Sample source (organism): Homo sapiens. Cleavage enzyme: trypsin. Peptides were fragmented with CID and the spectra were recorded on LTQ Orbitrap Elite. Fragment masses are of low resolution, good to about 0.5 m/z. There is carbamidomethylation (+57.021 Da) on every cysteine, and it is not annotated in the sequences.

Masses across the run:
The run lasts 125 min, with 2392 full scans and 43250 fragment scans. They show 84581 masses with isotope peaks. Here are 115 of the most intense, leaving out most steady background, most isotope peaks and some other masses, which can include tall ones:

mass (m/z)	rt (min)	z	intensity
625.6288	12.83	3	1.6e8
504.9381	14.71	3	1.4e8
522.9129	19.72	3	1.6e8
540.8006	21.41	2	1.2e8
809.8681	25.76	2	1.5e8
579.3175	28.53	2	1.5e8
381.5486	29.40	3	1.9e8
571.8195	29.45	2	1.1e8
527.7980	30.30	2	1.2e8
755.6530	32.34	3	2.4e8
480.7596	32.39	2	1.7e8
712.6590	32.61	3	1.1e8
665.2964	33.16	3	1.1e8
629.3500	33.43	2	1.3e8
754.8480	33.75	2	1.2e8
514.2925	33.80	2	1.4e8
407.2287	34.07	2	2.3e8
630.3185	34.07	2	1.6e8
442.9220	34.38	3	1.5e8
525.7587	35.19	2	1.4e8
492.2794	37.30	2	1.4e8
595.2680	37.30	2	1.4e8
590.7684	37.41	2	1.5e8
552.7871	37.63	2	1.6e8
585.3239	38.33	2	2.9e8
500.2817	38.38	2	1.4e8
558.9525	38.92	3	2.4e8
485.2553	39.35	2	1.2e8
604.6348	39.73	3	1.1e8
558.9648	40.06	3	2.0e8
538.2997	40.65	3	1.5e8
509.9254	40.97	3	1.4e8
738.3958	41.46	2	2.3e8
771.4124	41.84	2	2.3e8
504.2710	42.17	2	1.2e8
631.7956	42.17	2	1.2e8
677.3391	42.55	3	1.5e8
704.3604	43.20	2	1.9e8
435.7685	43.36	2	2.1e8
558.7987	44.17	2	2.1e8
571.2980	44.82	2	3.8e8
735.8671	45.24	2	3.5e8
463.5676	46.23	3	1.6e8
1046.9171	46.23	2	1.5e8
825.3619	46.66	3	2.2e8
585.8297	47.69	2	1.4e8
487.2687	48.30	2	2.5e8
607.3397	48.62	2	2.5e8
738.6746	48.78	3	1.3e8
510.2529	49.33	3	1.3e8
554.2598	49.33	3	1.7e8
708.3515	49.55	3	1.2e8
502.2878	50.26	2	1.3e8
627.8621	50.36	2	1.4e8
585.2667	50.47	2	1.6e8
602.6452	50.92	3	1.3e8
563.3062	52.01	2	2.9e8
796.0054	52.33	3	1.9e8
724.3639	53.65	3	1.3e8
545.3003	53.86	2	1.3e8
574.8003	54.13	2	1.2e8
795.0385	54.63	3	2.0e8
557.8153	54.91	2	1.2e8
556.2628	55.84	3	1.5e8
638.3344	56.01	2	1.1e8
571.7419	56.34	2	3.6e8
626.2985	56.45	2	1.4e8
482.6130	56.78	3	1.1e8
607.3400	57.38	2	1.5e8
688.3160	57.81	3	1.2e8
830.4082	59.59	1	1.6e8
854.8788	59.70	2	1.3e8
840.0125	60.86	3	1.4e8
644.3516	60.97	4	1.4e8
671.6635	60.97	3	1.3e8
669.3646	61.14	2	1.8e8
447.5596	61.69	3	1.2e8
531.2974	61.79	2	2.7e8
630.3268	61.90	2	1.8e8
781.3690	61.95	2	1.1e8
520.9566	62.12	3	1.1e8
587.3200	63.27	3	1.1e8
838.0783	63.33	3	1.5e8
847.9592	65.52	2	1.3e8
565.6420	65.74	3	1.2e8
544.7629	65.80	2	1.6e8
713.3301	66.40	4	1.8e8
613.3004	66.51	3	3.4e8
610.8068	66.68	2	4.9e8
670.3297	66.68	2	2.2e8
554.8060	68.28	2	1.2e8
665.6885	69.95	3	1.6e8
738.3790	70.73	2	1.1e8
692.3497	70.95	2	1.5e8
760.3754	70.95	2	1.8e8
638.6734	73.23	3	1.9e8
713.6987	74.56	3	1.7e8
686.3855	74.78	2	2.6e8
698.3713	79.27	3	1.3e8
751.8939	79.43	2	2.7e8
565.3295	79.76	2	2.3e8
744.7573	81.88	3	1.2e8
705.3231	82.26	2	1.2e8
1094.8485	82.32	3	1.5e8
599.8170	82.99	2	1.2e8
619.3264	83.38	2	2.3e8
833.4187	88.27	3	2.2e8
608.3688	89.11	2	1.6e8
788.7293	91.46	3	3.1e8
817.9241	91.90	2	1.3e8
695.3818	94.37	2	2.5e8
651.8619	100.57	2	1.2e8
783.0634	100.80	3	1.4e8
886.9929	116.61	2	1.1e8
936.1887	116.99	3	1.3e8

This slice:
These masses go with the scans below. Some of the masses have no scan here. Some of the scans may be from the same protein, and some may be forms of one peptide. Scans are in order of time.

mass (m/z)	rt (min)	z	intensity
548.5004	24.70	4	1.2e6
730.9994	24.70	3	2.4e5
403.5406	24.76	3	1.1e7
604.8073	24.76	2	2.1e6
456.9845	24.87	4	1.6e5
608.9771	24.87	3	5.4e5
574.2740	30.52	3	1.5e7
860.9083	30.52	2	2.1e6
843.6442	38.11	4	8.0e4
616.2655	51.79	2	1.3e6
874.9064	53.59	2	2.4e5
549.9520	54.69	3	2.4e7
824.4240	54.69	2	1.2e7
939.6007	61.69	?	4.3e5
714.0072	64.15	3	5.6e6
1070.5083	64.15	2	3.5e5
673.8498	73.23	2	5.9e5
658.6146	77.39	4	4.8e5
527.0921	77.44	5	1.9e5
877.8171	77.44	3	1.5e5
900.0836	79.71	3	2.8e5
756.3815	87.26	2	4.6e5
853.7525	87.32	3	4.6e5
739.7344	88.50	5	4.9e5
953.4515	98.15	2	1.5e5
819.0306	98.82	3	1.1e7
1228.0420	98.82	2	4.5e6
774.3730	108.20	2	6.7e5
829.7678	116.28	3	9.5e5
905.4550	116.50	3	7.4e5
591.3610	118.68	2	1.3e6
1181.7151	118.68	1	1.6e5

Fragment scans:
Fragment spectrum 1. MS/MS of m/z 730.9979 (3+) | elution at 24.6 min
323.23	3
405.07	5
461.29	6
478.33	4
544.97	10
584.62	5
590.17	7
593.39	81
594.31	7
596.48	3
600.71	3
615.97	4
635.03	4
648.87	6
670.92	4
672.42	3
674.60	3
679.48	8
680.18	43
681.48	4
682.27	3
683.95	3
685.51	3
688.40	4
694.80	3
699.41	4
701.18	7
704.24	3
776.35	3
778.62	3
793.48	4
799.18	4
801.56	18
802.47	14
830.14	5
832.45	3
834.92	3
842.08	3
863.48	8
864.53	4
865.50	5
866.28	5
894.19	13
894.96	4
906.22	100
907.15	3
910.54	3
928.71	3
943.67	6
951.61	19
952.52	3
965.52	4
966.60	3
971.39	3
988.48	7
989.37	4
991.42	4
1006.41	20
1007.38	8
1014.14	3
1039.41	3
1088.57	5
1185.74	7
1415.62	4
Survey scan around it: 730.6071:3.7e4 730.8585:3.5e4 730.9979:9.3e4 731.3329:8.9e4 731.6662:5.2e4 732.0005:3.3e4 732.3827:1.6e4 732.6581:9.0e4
Annotated peaks:
461.29,y4
863.48,y7
991.42,y8
1088.57,y9
544.97,y9^2
1185.74,y10
593.39,y10^2
1415.62,y12
865.50,y14^2
894.19,y15^2
951.61,y16^2
405.07,b3
776.35,b6
1006.41,b8
988.48,b8-H2O
801.56,y13^2 or b13^2
864.53,y7+i
1007.38,b8+i
ID: CEDGKWTEPPKCIEGQEK
Match probability: 99%
Protein: Coagulation factor XIII B chain (F13B, P05160)

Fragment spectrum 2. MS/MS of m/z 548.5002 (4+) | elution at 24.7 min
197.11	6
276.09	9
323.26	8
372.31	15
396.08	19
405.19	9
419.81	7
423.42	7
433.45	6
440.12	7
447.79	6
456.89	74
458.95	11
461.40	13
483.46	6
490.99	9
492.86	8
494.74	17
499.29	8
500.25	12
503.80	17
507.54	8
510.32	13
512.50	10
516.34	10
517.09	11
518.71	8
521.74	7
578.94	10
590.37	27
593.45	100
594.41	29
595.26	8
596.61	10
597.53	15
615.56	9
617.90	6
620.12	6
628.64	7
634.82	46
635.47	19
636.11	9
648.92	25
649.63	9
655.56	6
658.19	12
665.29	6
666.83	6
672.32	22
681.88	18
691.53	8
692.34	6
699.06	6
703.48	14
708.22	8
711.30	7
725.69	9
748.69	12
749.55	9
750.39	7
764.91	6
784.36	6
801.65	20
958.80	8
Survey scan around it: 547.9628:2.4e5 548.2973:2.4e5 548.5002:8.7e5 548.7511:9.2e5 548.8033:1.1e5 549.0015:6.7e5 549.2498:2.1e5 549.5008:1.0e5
Same neutral mass as scan 1, at another charge and at about the same time. The peaks in common include scan 1's b3, y4 and y10^2.
Annotated peaks:
276.09,y2
461.40,y4
703.48,y6
593.45,y10^2
396.08,y10^3
658.19,y11^2
634.82,y16^3
405.19,b3
503.80,b8^2
958.80,b16^2
590.37,y5 or b5
801.65,y13^2 or b13^2
ID: CEDGKWTEPPKCIEGQEK
Match probability: 99%
Protein: Coagulation factor XIII B chain (F13B, P05160)

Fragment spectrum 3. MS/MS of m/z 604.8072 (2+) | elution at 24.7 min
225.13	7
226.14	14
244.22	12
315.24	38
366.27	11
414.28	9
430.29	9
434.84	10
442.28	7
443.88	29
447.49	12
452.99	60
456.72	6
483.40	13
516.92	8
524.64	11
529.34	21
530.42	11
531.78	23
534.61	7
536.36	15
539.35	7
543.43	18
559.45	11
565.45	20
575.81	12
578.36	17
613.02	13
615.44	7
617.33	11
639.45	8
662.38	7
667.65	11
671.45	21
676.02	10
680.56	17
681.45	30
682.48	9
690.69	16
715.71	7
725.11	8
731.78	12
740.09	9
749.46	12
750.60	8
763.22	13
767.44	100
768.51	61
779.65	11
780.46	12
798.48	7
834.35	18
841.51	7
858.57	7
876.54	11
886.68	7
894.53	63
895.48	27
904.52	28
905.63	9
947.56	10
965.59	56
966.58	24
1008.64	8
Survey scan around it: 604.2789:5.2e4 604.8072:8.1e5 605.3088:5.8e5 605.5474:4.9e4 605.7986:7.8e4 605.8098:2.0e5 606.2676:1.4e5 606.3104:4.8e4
Annotated peaks:
244.22,y2
315.24,y3
430.29,y4
543.43,y5
680.56,y6
767.44,y7
904.52,y8
452.99,y8^2
534.61,y9^2
442.28,b3
529.34,b4
894.53,b7
965.59,b8
662.38,y6-H2O
749.46,y7-H2O
886.68,y8-H2O
876.54,b7-H2O
947.56,b8-H2O
414.28,a3
768.51,y7+i
895.48,b7+i
905.63,y8+i
966.58,b8+i
ID: (fo)-IYHSHIDAPK
Match probability: 85%
Protein: Ceruloplasmin (CP, P00450)

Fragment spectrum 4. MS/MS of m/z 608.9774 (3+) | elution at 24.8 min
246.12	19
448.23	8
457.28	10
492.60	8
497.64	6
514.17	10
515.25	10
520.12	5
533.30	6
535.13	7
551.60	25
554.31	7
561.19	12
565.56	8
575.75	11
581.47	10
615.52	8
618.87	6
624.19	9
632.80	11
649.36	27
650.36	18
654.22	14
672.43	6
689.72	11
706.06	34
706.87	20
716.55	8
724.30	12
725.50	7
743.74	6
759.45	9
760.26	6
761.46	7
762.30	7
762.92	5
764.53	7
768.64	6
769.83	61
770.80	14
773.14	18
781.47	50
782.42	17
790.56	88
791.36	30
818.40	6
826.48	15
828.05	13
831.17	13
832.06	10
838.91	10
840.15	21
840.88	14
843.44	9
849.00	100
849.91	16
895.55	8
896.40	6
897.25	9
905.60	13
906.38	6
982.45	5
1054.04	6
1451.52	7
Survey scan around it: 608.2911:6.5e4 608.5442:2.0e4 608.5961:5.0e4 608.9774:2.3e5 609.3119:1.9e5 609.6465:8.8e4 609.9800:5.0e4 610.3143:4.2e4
Annotated peaks:
246.12,y2
561.19,y5
724.30,y6
781.47,y7
895.55,y8
982.45,y9
654.22,y12^2
768.64,y14^2
849.00,y15^2
843.44,b7
551.60,b10^2
632.80,b11^2
689.72,b12^2
790.56,b14^2
826.48,b7-NH3
448.23,y4 or y8^2
514.17,b9-NH3^2 or b9-H2O^2
624.19,b11-NH3^2 or b11-H2O^2
840.15,b15^2 or y15-H2O^2
782.42,y7+i
896.40,y8+i
ID: KCTKPDLSNGYISDVK
Match probability: 99%
Protein: Coagulation factor XIII B chain (F13B, P05160)

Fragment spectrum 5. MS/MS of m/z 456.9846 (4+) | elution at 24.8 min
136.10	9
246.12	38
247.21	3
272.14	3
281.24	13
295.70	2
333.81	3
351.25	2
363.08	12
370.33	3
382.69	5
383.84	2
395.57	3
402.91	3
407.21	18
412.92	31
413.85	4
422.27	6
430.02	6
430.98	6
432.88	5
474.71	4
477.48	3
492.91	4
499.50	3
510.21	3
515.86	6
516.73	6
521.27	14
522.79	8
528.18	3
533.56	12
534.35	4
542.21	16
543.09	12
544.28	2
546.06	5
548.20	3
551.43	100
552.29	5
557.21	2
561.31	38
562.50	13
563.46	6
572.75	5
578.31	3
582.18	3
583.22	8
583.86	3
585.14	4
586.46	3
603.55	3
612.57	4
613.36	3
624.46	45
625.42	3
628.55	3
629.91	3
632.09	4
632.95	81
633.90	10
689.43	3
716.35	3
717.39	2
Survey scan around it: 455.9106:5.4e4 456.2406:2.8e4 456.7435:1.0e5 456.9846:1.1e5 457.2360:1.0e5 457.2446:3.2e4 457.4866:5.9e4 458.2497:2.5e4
Same neutral mass as scan 4, at another charge and at about the same time. Recurring here: scan 4's b10^2, b11^2, y2 and y5.
Annotated peaks:
246.12,y2
561.31,y5
281.24,y5^2
363.08,y6^2
551.43,b10^2
632.95,b11^2
542.21,b10-H2O^2
136.10,imm Y
562.50,y5+i
ID: KCTKPDLSNGYISDVK
Match probability: 90%
Protein: Coagulation factor XIII B chain (F13B, P05160)

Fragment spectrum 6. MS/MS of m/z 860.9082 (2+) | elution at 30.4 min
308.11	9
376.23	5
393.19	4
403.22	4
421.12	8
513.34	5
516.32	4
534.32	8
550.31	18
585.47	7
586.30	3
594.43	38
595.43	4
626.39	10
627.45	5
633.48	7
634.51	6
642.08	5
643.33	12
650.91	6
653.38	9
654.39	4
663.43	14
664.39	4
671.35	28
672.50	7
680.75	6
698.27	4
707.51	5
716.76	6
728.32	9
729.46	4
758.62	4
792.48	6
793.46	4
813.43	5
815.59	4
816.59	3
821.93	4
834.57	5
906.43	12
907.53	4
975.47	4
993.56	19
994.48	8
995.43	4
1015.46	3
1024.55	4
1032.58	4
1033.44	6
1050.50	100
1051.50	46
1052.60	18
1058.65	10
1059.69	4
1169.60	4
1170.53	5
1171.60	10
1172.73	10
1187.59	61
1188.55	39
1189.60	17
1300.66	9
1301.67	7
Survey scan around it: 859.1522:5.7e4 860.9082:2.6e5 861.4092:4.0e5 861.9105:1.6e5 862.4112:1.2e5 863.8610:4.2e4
Annotated peaks:
550.31,y4
663.43,y5
792.48,y6
906.43,y7
993.56,y8
1050.50,y9
1187.59,y10
594.43,y10^2
1300.66,y11
650.91,y11^2
707.51,y12^2
308.11,b3
421.12,b4
534.32,b5
671.35,b6
728.32,b7
1058.65,b10
1171.60,b11
975.47,y8-H2O
1032.58,y9-H2O
1033.44,y9-NH3
1169.60,y10-H2O
1170.53,y10-NH3
403.22,b4-H2O
516.32,b5-H2O
653.38,b6-H2O
393.19,a4
643.33,a6
664.39,y5+i
672.50,b6+i
729.46,b7+i
907.53,y7+i
994.48,y8+i
1051.50,y9+i
1059.69,b10+i
1172.73,b11+i
1188.55,y10+i
1301.67,y11+i
ID: SGYLLHGSNEITCNR
Match probability: 99%
Protein: Coagulation factor XIII B chain (F13B, P05160)

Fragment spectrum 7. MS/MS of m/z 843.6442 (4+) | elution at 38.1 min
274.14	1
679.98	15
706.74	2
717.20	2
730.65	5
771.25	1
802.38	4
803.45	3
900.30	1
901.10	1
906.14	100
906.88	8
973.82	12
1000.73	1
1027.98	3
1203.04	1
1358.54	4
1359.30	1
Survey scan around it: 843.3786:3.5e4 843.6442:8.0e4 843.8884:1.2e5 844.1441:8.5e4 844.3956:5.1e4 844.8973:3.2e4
Annotated peaks: no assignments
ID: unassigned

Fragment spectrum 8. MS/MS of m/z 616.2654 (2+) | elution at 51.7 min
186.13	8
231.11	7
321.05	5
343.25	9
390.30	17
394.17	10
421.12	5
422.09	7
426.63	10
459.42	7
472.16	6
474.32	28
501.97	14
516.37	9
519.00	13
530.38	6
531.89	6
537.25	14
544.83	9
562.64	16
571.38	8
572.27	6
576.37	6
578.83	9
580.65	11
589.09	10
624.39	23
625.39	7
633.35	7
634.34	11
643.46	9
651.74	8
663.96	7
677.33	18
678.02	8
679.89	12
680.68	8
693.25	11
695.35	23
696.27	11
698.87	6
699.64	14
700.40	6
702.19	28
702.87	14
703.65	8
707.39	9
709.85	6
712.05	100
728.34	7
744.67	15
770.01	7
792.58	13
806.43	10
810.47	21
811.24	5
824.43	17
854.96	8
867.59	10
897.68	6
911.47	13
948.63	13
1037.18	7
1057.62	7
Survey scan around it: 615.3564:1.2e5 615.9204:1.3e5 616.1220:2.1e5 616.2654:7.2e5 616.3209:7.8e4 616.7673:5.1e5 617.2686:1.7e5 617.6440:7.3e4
Annotated peaks:
390.30,y3
624.39,y5
810.47,y7
911.47,y8
321.05,b2
422.09,b3
677.33,b6-H2O
824.43,b7-H2O
394.17,a3
537.25,b4 or y4
695.35,b6 or y6
625.39,y5+i
ID: (fo)-EYTDASFTNR
Match probability: 85%
Protein: Ceruloplasmin (CP, P00450)

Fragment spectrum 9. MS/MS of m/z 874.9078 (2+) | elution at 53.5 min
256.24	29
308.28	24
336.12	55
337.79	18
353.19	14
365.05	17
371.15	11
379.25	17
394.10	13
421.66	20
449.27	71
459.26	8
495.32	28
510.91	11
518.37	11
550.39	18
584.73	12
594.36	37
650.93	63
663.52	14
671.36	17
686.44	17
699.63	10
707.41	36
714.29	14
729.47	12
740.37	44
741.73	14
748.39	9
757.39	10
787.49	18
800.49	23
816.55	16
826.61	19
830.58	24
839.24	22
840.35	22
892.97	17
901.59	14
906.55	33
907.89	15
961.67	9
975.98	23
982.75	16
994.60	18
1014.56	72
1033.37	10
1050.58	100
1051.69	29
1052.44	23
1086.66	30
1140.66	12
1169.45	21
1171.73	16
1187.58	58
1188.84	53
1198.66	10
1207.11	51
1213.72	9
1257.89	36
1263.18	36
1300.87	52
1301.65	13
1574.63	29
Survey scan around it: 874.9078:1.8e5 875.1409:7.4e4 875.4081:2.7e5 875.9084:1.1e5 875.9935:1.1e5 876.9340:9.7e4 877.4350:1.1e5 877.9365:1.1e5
Compared with scan 6, this peptide measures about 28.00 Da heavier. Recurring here: that scan's y4, y5, y7, y9, y10, y10^2, y11 and y12^2. Moved by the same mass: that scan's b3 to 336.12, b6 to 699.63, b10 to 1086.66.
Annotated peaks:
550.39,y4
663.52,y5
906.55,y7
1050.58,y9
1187.58,y10
594.36,y10^2
1300.87,y11
707.41,y12^2
336.12,b3
699.63,b6
1086.66,b10
1574.63,b14
308.28,a3
671.36,a6
449.27,y3 or b4
650.93,y11^2 or b12^2
1051.69,y9+i
ID: (fo)-SGYLLHGSNEITCNR
Match probability: 75%
Other possibilities: S(fo)GYLLHGSNEITCNR (prob. 10%)
The doubt is over which residue is modified.
Protein: Coagulation factor XIII B chain (F13B, P05160)

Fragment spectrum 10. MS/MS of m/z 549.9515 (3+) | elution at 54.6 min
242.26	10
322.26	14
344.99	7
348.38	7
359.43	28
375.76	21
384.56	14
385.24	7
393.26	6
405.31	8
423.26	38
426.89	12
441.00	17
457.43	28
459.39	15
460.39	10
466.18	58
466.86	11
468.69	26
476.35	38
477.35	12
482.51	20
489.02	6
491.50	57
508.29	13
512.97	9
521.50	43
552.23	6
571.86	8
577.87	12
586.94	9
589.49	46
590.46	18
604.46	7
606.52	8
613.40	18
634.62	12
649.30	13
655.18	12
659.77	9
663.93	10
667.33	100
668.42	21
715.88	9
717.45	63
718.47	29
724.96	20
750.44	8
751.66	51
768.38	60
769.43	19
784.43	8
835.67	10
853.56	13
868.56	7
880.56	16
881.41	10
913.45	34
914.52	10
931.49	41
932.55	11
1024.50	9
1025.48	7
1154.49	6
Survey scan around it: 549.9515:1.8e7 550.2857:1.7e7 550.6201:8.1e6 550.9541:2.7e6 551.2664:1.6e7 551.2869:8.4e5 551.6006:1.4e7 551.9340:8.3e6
Annotated peaks:
322.26,y2
423.26,y3
552.23,y4
667.33,y5
768.38,y6
931.49,y7
466.18,y7^2
586.94,y9^2
724.96,y11^2
476.35,b4
589.49,b5
717.45,b6
359.43,b6^2
880.56,b7
441.00,b7^2
491.50,b8^2
613.40,b10^2
663.93,b11^2
405.31,y3-H2O
649.30,y5-H2O
750.44,y6-H2O
375.76,y6-H2O^2
457.43,y7-H2O^2
1154.49,y9-H2O
577.87,y9-H2O^2
715.88,y11-H2O^2
459.39,b4-NH3
482.51,b8-H2O^2
604.46,b10-H2O^2
477.35,b4+i
590.46,b5+i
718.47,b6+i
769.43,y6+i
881.41,b7+i
932.55,y7+i
ID: KALYLQYTDETFR
Match probability: 99%
Protein: Ceruloplasmin (CP, P00450)

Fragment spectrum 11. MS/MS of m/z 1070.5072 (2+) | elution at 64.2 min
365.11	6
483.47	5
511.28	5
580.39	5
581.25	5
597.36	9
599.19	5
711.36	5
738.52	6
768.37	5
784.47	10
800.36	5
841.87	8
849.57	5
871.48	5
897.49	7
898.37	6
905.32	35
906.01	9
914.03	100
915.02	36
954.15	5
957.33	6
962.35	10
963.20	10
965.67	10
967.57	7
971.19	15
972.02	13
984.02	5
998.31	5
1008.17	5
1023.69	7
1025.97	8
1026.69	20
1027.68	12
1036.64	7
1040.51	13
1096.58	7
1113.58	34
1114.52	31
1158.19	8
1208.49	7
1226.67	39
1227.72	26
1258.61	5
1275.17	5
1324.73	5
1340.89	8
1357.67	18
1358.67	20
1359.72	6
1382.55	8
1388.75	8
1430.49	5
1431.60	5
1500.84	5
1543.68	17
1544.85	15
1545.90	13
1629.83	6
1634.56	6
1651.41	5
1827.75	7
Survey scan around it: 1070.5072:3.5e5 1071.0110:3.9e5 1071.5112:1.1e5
Annotated peaks:
511.28,y4
738.52,y6
1026.69,y8
1113.58,y9
1226.67,y10
1357.67,y11
1543.68,y12
914.03,y15^2
971.19,y16^2
597.36,b6
1629.83,b14
849.57,y7-NH3
580.39,b6-NH3
897.49,b8-NH3
1027.68,y8+i
1227.72,y10+i
1544.85,y12+i
ID: AQNPGEWMLSCQNLNHLK
Match probability: 90%
Protein: Ceruloplasmin (CP, P00450)

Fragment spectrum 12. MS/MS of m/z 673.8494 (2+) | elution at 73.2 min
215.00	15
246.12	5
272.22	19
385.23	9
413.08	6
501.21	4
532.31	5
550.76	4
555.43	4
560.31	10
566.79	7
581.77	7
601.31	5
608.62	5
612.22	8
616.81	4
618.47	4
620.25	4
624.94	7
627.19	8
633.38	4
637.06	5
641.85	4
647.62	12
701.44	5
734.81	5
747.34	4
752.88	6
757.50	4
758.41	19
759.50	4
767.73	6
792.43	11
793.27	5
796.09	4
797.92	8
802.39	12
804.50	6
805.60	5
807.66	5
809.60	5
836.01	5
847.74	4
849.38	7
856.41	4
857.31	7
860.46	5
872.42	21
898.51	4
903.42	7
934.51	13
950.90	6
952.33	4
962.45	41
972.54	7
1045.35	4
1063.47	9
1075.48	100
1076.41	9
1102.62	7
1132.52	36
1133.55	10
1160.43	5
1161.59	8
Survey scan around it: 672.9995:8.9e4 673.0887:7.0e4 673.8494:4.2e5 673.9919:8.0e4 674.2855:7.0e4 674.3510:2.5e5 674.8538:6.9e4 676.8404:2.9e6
Annotated peaks:
215.00,y2
272.22,y3
385.23,y4
555.43,y6
934.51,y9
1063.47,y10
532.31,y10^2
413.08,b4
792.43,b7
849.38,b8
962.45,b9
1075.48,b10
1132.52,b11
793.27,b7+i
1076.41,b10+i
1133.55,b11+i
ID: GPEEEHLGILGPV
Match probability: 99%
Protein: Ceruloplasmin (CP, P00450)

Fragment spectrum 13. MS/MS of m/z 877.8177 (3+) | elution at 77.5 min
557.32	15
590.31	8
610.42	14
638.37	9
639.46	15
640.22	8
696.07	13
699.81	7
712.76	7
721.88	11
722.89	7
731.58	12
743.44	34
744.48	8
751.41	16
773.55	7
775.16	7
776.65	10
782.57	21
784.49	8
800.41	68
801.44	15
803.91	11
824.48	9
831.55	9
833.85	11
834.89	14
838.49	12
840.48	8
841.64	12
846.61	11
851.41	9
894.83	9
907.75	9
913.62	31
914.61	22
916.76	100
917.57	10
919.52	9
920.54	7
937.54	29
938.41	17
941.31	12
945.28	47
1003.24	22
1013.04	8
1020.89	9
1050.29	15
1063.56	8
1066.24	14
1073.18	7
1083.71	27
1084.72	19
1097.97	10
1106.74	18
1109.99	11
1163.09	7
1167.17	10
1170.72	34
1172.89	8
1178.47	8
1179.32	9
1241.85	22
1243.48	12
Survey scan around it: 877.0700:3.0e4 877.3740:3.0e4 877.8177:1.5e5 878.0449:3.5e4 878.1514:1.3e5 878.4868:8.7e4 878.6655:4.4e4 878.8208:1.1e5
Annotated peaks:
743.44,y6
800.41,y7
913.62,y8
1083.71,y10
1170.72,y11
1241.85,y12
941.31,y18^2
1066.24,y20^2
1178.47,y22^2
638.37,b5
751.41,b6
937.54,b8
639.46,b11^2
696.07,b12^2
731.58,b13^2
775.16,b14^2
916.76,b17^2
945.28,b18^2
1050.29,b20^2
1106.74,b21^2
1163.09,b22^2
1243.48,b23^2
919.52,b8-H2O
838.49,a7
744.48,y6+i
801.44,y7+i
914.61,y8+i
938.41,b8+i
1084.72,y10+i
ID: IYHSHIDAPKDIASGLIGPLIICK
Match probability: 99%
Protein: Ceruloplasmin (CP, P00450)

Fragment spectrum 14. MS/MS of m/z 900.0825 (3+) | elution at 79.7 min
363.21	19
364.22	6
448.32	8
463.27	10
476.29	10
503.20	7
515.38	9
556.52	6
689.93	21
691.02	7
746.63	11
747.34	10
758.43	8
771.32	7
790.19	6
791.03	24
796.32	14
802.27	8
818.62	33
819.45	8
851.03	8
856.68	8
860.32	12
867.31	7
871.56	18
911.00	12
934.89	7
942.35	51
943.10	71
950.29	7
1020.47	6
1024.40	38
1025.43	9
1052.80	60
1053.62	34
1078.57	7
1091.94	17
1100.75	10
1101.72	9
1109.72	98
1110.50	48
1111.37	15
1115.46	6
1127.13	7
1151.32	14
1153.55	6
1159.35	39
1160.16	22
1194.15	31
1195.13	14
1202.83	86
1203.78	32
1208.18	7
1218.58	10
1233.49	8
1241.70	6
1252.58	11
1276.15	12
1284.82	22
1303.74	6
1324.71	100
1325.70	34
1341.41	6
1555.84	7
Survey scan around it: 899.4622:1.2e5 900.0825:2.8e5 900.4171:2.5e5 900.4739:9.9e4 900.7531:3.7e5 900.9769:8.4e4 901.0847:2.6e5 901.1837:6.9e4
Annotated peaks:
1024.40,y8
556.52,y9^2
689.93,y12^2
746.63,y13^2
790.19,y14^2
818.62,y15^2
942.35,y17^2
1052.80,y19^2
1109.72,y20^2
1159.35,y21^2
1202.83,y22^2
802.27,y22^3
856.68,y23^3
1091.94,b20^2
860.32,y7-NH3
1100.75,y20-H2O^2
463.27,b4-H2O
1025.43,y8+i
ID: MYSVNGYTFGSLPGLSM(ox)CAEDRVK
Match probability: 98%
Protein: Ceruloplasmin (CP, P00450)

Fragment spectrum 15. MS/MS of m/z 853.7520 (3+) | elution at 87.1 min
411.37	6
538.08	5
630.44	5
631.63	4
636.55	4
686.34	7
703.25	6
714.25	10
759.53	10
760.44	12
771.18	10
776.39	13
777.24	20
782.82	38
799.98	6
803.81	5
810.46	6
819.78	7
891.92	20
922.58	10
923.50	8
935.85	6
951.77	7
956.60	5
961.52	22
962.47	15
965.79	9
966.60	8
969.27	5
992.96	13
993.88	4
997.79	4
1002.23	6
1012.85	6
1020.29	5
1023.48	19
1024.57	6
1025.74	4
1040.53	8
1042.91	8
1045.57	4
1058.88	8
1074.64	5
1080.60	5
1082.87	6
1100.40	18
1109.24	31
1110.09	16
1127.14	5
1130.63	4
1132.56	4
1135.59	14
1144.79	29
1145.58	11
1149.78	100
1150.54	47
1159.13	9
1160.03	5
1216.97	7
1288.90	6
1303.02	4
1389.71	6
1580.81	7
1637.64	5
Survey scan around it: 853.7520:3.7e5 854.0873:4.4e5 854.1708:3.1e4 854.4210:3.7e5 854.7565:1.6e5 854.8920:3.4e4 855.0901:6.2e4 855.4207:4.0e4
Annotated peaks:
630.44,y5
759.53,y6
922.58,y7
1023.48,y8
799.98,y13^2
782.82,y21^3
961.52,b10
1389.71,b14
1637.64,b16
819.78,b16^2
965.79,b18^2
1109.24,b20^2
1580.81,y13-H2O
1040.53,b11-H2O
891.92,b17-H2O^2
956.60,b18-H2O^2
1149.78,b21-H2O^2
962.47,b10+i
1024.57,y8+i
ID: (fo)-SVPPSASHVAPTETFTYEWTVPK
Match probability: 25%
Protein: Ceruloplasmin (CP, P00450), if the peptide is right

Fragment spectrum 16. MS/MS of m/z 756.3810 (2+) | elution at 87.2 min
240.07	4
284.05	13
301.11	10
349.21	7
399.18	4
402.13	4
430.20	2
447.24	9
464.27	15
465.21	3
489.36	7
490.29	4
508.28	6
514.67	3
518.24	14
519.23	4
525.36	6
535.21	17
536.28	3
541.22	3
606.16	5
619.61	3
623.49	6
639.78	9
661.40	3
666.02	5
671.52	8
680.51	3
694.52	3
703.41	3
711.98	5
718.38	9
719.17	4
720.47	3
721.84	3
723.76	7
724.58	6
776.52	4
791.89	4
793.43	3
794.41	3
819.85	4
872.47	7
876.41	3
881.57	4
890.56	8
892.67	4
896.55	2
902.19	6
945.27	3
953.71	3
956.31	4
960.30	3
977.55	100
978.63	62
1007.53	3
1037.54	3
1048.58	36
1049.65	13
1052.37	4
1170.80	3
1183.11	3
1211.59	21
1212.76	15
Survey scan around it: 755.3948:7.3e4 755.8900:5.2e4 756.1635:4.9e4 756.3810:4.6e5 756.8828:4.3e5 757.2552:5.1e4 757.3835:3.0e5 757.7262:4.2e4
Annotated peaks:
508.28,y4
793.43,y7
977.55,y9
489.36,y9^2
1048.58,y10
1211.59,y11
301.11,b2
464.27,b3
535.21,b4
718.38,y6-H2O
284.05,b2-NH3
447.24,b3-NH3
518.24,b4-NH3
872.47,b8-NH3
465.21,b3+i
519.23,b4-NH3+i
536.28,b4+i
978.63,y9+i
1049.65,y10+i
1212.76,y11+i
ID: WNYAPSGIDIFTK
Match probability: 99%
Protein: Ceruloplasmin (CP, P00450)

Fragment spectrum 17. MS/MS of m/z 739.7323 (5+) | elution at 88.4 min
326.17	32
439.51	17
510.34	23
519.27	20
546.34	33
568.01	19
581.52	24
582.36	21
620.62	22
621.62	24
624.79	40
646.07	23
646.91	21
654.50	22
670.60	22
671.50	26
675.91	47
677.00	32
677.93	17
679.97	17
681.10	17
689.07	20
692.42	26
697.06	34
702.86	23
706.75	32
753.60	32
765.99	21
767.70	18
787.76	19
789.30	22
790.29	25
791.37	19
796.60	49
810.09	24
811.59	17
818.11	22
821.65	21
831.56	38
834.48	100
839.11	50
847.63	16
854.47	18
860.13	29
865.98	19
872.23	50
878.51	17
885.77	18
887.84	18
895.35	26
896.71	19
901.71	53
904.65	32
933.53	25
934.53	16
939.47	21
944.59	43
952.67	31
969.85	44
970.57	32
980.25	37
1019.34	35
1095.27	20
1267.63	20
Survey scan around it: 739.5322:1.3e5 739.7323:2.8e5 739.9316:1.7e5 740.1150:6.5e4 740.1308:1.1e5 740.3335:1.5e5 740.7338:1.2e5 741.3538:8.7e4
Annotated peaks:
878.51,y8
581.52,y11^2
753.60,y14^2
818.11,y15^2
692.42,b6
789.30,b7
765.99,b13^2
831.56,b14^2
887.84,b15^2
944.59,b16^2
980.25,b17^2
1095.27,b19^2
ID: ADDKVYPGEQYTYMLLATEEQSPGEGDGNCVTR selected as M+1
Match probability: 75%
Other possibilities: ADDKVYPGEQYTYMLLATEEQ(deam)SPGEGDGNCVTR (prob. 10%)
The extra dalton could be deamidation or an isotope peak.
Protein: Ceruloplasmin (CP, P00450)

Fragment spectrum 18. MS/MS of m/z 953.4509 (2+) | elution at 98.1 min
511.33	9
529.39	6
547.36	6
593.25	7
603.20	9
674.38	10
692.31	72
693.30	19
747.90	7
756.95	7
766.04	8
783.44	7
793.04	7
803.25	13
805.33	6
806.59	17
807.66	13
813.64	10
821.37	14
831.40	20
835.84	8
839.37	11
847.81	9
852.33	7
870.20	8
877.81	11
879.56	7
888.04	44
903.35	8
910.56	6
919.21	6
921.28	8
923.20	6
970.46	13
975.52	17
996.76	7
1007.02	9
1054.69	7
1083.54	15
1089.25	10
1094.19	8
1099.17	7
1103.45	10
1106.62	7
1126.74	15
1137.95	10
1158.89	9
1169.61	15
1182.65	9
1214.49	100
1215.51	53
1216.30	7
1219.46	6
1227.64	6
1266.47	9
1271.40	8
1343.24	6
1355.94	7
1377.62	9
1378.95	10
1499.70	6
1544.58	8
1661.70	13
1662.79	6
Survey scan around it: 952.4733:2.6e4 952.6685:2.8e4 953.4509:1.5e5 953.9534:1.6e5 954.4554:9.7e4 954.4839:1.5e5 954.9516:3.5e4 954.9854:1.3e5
Annotated peaks:
1214.49,y10
1377.62,y11
529.39,b5
692.31,b6
975.52,b9
1103.45,b10
1266.47,b11
1661.70,b14
831.40,b14^2
888.04,b15^2
511.33,b5-H2O
674.38,b6-H2O
803.25,y6 or y13^2
693.30,b6+i
1215.51,y10+i
1662.79,b14+i
ID: ADDKVYPGEQYTYMLL
Match probability: 99%
Protein: Ceruloplasmin (CP, P00450)

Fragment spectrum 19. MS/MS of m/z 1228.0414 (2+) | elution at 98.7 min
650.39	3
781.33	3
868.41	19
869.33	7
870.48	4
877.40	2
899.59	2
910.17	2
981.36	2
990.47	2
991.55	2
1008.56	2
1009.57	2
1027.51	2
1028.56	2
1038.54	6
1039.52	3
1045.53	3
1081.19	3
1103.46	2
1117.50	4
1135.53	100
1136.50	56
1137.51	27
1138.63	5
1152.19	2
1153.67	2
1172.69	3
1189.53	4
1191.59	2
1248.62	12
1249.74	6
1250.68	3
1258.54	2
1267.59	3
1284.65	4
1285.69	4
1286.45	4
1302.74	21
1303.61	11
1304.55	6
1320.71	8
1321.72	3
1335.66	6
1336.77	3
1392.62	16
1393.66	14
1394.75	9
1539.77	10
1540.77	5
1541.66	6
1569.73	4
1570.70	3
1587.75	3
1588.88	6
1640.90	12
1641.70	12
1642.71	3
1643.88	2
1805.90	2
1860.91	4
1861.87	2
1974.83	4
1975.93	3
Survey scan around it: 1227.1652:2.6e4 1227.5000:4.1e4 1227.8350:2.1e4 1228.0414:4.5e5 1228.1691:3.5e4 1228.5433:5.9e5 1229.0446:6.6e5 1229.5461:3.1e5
Annotated peaks:
650.39,y5
781.33,y6
868.41,y7
981.36,y8
1038.54,y9
1135.53,y10
1248.62,y11
1335.66,y12
1392.62,y13
1539.77,y14
1640.90,y15
1860.91,y17
1974.83,y18
1081.19,y20^2
1320.71,b12
1587.75,b15
1805.90,b17
1117.50,y10-H2O
1045.53,b9-H2O
1103.46,b10-NH3
1189.53,b11-H2O
1302.74,b12-H2O
1569.73,b15-H2O
869.33,y7+i
1039.52,y9+i
1136.50,y10+i
1249.74,y11+i
1321.72,b12+i
1336.77,y12+i
1393.66,y13+i
1540.77,y14+i
1861.87,y17+i
1975.93,y18+i
ID: MYSVNGYTFGSLPGLSMCAEDR
Match probability: 99%
Protein: Ceruloplasmin (CP, P00450)

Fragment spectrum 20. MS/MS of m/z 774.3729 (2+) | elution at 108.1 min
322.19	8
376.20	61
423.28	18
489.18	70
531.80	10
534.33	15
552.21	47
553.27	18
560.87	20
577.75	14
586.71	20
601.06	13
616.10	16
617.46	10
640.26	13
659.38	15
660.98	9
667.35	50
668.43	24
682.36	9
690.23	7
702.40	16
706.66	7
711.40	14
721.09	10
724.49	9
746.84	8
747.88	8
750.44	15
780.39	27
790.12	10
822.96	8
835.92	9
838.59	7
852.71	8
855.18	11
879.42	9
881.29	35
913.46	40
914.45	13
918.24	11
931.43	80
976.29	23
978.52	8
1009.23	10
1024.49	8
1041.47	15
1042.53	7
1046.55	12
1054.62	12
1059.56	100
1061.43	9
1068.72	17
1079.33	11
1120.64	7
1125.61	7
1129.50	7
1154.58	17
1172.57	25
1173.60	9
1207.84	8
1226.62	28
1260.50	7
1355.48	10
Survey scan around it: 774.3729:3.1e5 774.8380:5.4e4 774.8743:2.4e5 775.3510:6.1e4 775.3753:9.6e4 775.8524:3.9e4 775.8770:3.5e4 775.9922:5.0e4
Compared with scan 10, this peptide measures about 100.10 Da lighter. Shared peaks include scan 10's y2, y3, y4, y5, y7 and y9^2. Shifted by that mass: scan 10's b4 to 376.20 (b3 here), b5 to 489.18 (b4 here), b6 to 617.46 (b5 here), b7 to 780.39 (b6 here).
Annotated peaks:
322.19,y2
423.28,y3
552.21,y4
667.35,y5
931.43,y7
1059.56,y8
1172.57,y9
586.71,y9^2
376.20,b3
489.18,b4
617.46,b5
780.39,b6
881.29,b7
1125.61,b9
1226.62,b10
534.33,y4-H2O
1041.47,y8-H2O
1154.58,y9-H2O
978.52,b8-H2O
553.27,y4+i
1173.60,y9+i
ID: (fo)-ALYLQYTDETFR
Match probability: 90%
Protein: Ceruloplasmin (CP, P00450)

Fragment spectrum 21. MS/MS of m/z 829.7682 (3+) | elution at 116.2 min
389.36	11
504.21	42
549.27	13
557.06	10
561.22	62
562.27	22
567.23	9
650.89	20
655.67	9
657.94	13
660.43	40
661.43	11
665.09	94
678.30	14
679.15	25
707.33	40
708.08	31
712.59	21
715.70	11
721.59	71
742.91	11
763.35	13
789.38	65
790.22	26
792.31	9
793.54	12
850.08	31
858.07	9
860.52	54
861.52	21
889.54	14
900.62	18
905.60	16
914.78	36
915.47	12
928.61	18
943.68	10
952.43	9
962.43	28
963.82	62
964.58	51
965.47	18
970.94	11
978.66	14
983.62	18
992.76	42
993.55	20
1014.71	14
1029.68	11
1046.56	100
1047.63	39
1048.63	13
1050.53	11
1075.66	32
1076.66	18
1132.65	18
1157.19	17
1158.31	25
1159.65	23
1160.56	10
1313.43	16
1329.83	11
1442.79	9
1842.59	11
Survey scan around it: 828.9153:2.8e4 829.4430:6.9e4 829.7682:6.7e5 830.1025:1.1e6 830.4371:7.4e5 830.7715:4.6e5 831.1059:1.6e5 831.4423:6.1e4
Against scan 12, the neutral mass is about 1140.60 Da heavier. Shared peaks include that scan's b7, b9, b10 and b11.
Annotated peaks:
389.36,y3
504.21,y4
561.22,y5
660.43,y6
789.38,y7
860.52,y8
1046.56,y9
1159.65,y10
678.30,y12^2
707.33,y13^2
763.35,y14^2
679.15,b6
792.31,b7
962.43,b9
1075.66,b10
1132.65,b11
567.23,b11^2
665.09,b13^2
721.59,b14^2
850.08,b16^2
914.78,b17^2
963.82,b18^2
992.76,b19^2
1157.19,b22^2
1158.31,y21-H2O^2
712.59,b14-H2O^2
983.62,b19-H2O^2
562.27,y5+i
661.43,y6+i
790.22,y7+i
861.52,y8+i
1047.63,y9+i
1076.66,b10+i
1160.56,y10+i
ID: GPEEEHLGILGPVIWAEVGDTIR
Match probability: 99%
Protein: Ceruloplasmin (CP, P00450)

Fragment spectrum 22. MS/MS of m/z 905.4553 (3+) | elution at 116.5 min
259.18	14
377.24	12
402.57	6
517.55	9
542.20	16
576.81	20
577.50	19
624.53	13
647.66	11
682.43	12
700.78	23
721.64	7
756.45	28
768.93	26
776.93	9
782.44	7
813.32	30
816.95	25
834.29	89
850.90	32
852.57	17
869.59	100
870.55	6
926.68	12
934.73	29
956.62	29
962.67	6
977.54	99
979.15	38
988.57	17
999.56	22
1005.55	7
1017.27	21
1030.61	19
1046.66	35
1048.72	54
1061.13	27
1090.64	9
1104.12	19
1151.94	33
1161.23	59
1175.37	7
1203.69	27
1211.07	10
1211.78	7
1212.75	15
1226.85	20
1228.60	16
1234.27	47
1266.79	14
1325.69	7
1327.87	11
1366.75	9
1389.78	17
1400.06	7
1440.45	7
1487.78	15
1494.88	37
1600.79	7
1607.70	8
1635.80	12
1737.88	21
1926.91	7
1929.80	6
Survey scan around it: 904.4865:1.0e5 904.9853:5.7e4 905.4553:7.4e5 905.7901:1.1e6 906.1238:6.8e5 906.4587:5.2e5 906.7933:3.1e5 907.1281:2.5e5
Annotated peaks:
1048.72,y10
1211.78,y11
1325.69,y12
756.45,y13^2
813.32,y14^2
577.50,b4
1090.64,b9
1203.69,b10
1389.78,b11
834.29,b13^2
1046.66,b18^2
1104.12,b19^2
1234.27,b21^2
377.24,y3-H2O
1030.61,y10-H2O
1151.94,b20-H2O^2
869.59,y15^2 or b14^2
977.54,y9 or b8
1737.88,b14 or y15
ID: HYYIAAEEIIWNYAPSGIDIFTK
Match probability: 99%
Protein: Ceruloplasmin (CP, P00450)

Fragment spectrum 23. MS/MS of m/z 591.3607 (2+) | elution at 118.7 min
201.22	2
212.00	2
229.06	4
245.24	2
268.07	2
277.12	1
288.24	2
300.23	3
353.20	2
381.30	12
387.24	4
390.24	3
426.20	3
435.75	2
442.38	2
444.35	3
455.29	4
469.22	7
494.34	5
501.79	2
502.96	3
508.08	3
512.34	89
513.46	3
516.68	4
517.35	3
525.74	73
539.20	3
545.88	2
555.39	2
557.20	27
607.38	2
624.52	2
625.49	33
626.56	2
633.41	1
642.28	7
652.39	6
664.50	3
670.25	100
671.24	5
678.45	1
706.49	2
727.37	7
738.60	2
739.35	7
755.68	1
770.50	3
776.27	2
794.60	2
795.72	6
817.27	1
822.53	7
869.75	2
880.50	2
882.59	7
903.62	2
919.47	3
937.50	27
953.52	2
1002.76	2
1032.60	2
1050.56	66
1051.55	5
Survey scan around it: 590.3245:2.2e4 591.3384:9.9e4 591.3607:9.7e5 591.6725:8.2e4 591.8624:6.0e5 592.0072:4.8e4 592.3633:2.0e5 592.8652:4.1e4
Annotated peaks:
245.24,y2
455.29,y4
512.34,y5
625.49,y6
738.60,y7
882.59,y9
953.52,y10
229.06,b2
300.23,b3
387.24,b4
557.20,b6
670.25,b7
727.37,b8
937.50,b10
1050.56,b11
494.34,y5-H2O
607.38,y6-H2O
426.20,b5-H2O
539.20,b6-H2O
652.39,b7-H2O
919.47,b10-H2O
1032.60,b11-H2O
513.46,y5+i
626.56,y6+i
671.24,b7+i
1051.55,b11+i
ID: DIASGLIGPLII
Match probability: 99%
Protein: Ceruloplasmin (CP, P00450) (or a close relative)

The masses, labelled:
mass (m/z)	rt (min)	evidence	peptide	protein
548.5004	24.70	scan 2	CEDGKWTEPPKCIEGQEK	F13B
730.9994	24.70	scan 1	CEDGKWTEPPKCIEGQEK	F13B
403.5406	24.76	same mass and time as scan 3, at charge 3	(fo)-IYHSHIDAPK	CP
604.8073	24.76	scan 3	(fo)-IYHSHIDAPK	CP
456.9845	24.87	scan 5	KCTKPDLSNGYISDVK	F13B
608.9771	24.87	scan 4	KCTKPDLSNGYISDVK	F13B
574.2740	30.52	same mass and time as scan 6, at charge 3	SGYLLHGSNEITCNR	F13B
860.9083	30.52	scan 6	SGYLLHGSNEITCNR	F13B
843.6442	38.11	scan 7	unknown	-
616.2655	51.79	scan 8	(fo)-EYTDASFTNR	CP
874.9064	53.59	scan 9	(fo)-SGYLLHGSNEITCNR (site uncertain)	F13B
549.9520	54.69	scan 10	KALYLQYTDETFR	CP
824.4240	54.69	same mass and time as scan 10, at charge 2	KALYLQYTDETFR	CP
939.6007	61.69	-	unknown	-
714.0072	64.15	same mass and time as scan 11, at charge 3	AQNPGEWMLSCQNLNHLK	CP
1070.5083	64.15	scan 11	AQNPGEWMLSCQNLNHLK	CP
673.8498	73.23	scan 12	GPEEEHLGILGPV	CP
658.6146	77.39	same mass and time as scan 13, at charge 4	IYHSHIDAPKDIASGLIGPLIICK	CP
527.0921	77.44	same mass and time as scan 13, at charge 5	IYHSHIDAPKDIASGLIGPLIICK	CP
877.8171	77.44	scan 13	IYHSHIDAPKDIASGLIGPLIICK	CP
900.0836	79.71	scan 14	MYSVNGYTFGSLPGLSM(ox)CAEDRVK	CP
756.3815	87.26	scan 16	WNYAPSGIDIFTK	CP
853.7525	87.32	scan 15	(fo)-SVPPSASHVAPTETFTYEWTVPK (only a guess)	CP, if the peptide is right
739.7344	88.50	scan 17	ADDKVYPGEQYTYMLLATEEQSPGEGDGNCVTR selected as M+1 (uncertain)	CP
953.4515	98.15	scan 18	ADDKVYPGEQYTYMLL	CP
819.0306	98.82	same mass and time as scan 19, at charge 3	MYSVNGYTFGSLPGLSMCAEDR	CP
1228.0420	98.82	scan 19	MYSVNGYTFGSLPGLSMCAEDR	CP
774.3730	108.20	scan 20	(fo)-ALYLQYTDETFR	CP
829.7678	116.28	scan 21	GPEEEHLGILGPVIWAEVGDTIR	CP
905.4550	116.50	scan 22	HYYIAAEEIIWNYAPSGIDIFTK	CP
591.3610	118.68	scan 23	DIASGLIGPLII	CP (or a close relative)
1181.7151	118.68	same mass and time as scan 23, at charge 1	DIASGLIGPLII	CP (or a close relative)

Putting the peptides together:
- Scans 1, 2, 4, 5, 6 and 9: 3 peptides of Coagulation factor XIII B chain (F13B, P05160). These scans cover residues 90-105, 316-333 and 366-380 of its 661 residues.
- Scans 3, 8, 10, 11, 12, 13, 14, 16, 17, 18, 19, 20, 21, 22 and 23: 15 peptides of Ceruloplasmin (CP, P00450). These scans cover residues 69-81, 145-201, 259-282, 328-345, 373-395, 427-436 and 440-462 of its 1065 residues. 1 of the peptides could also come from a close relative. Scan 15 may belong here too.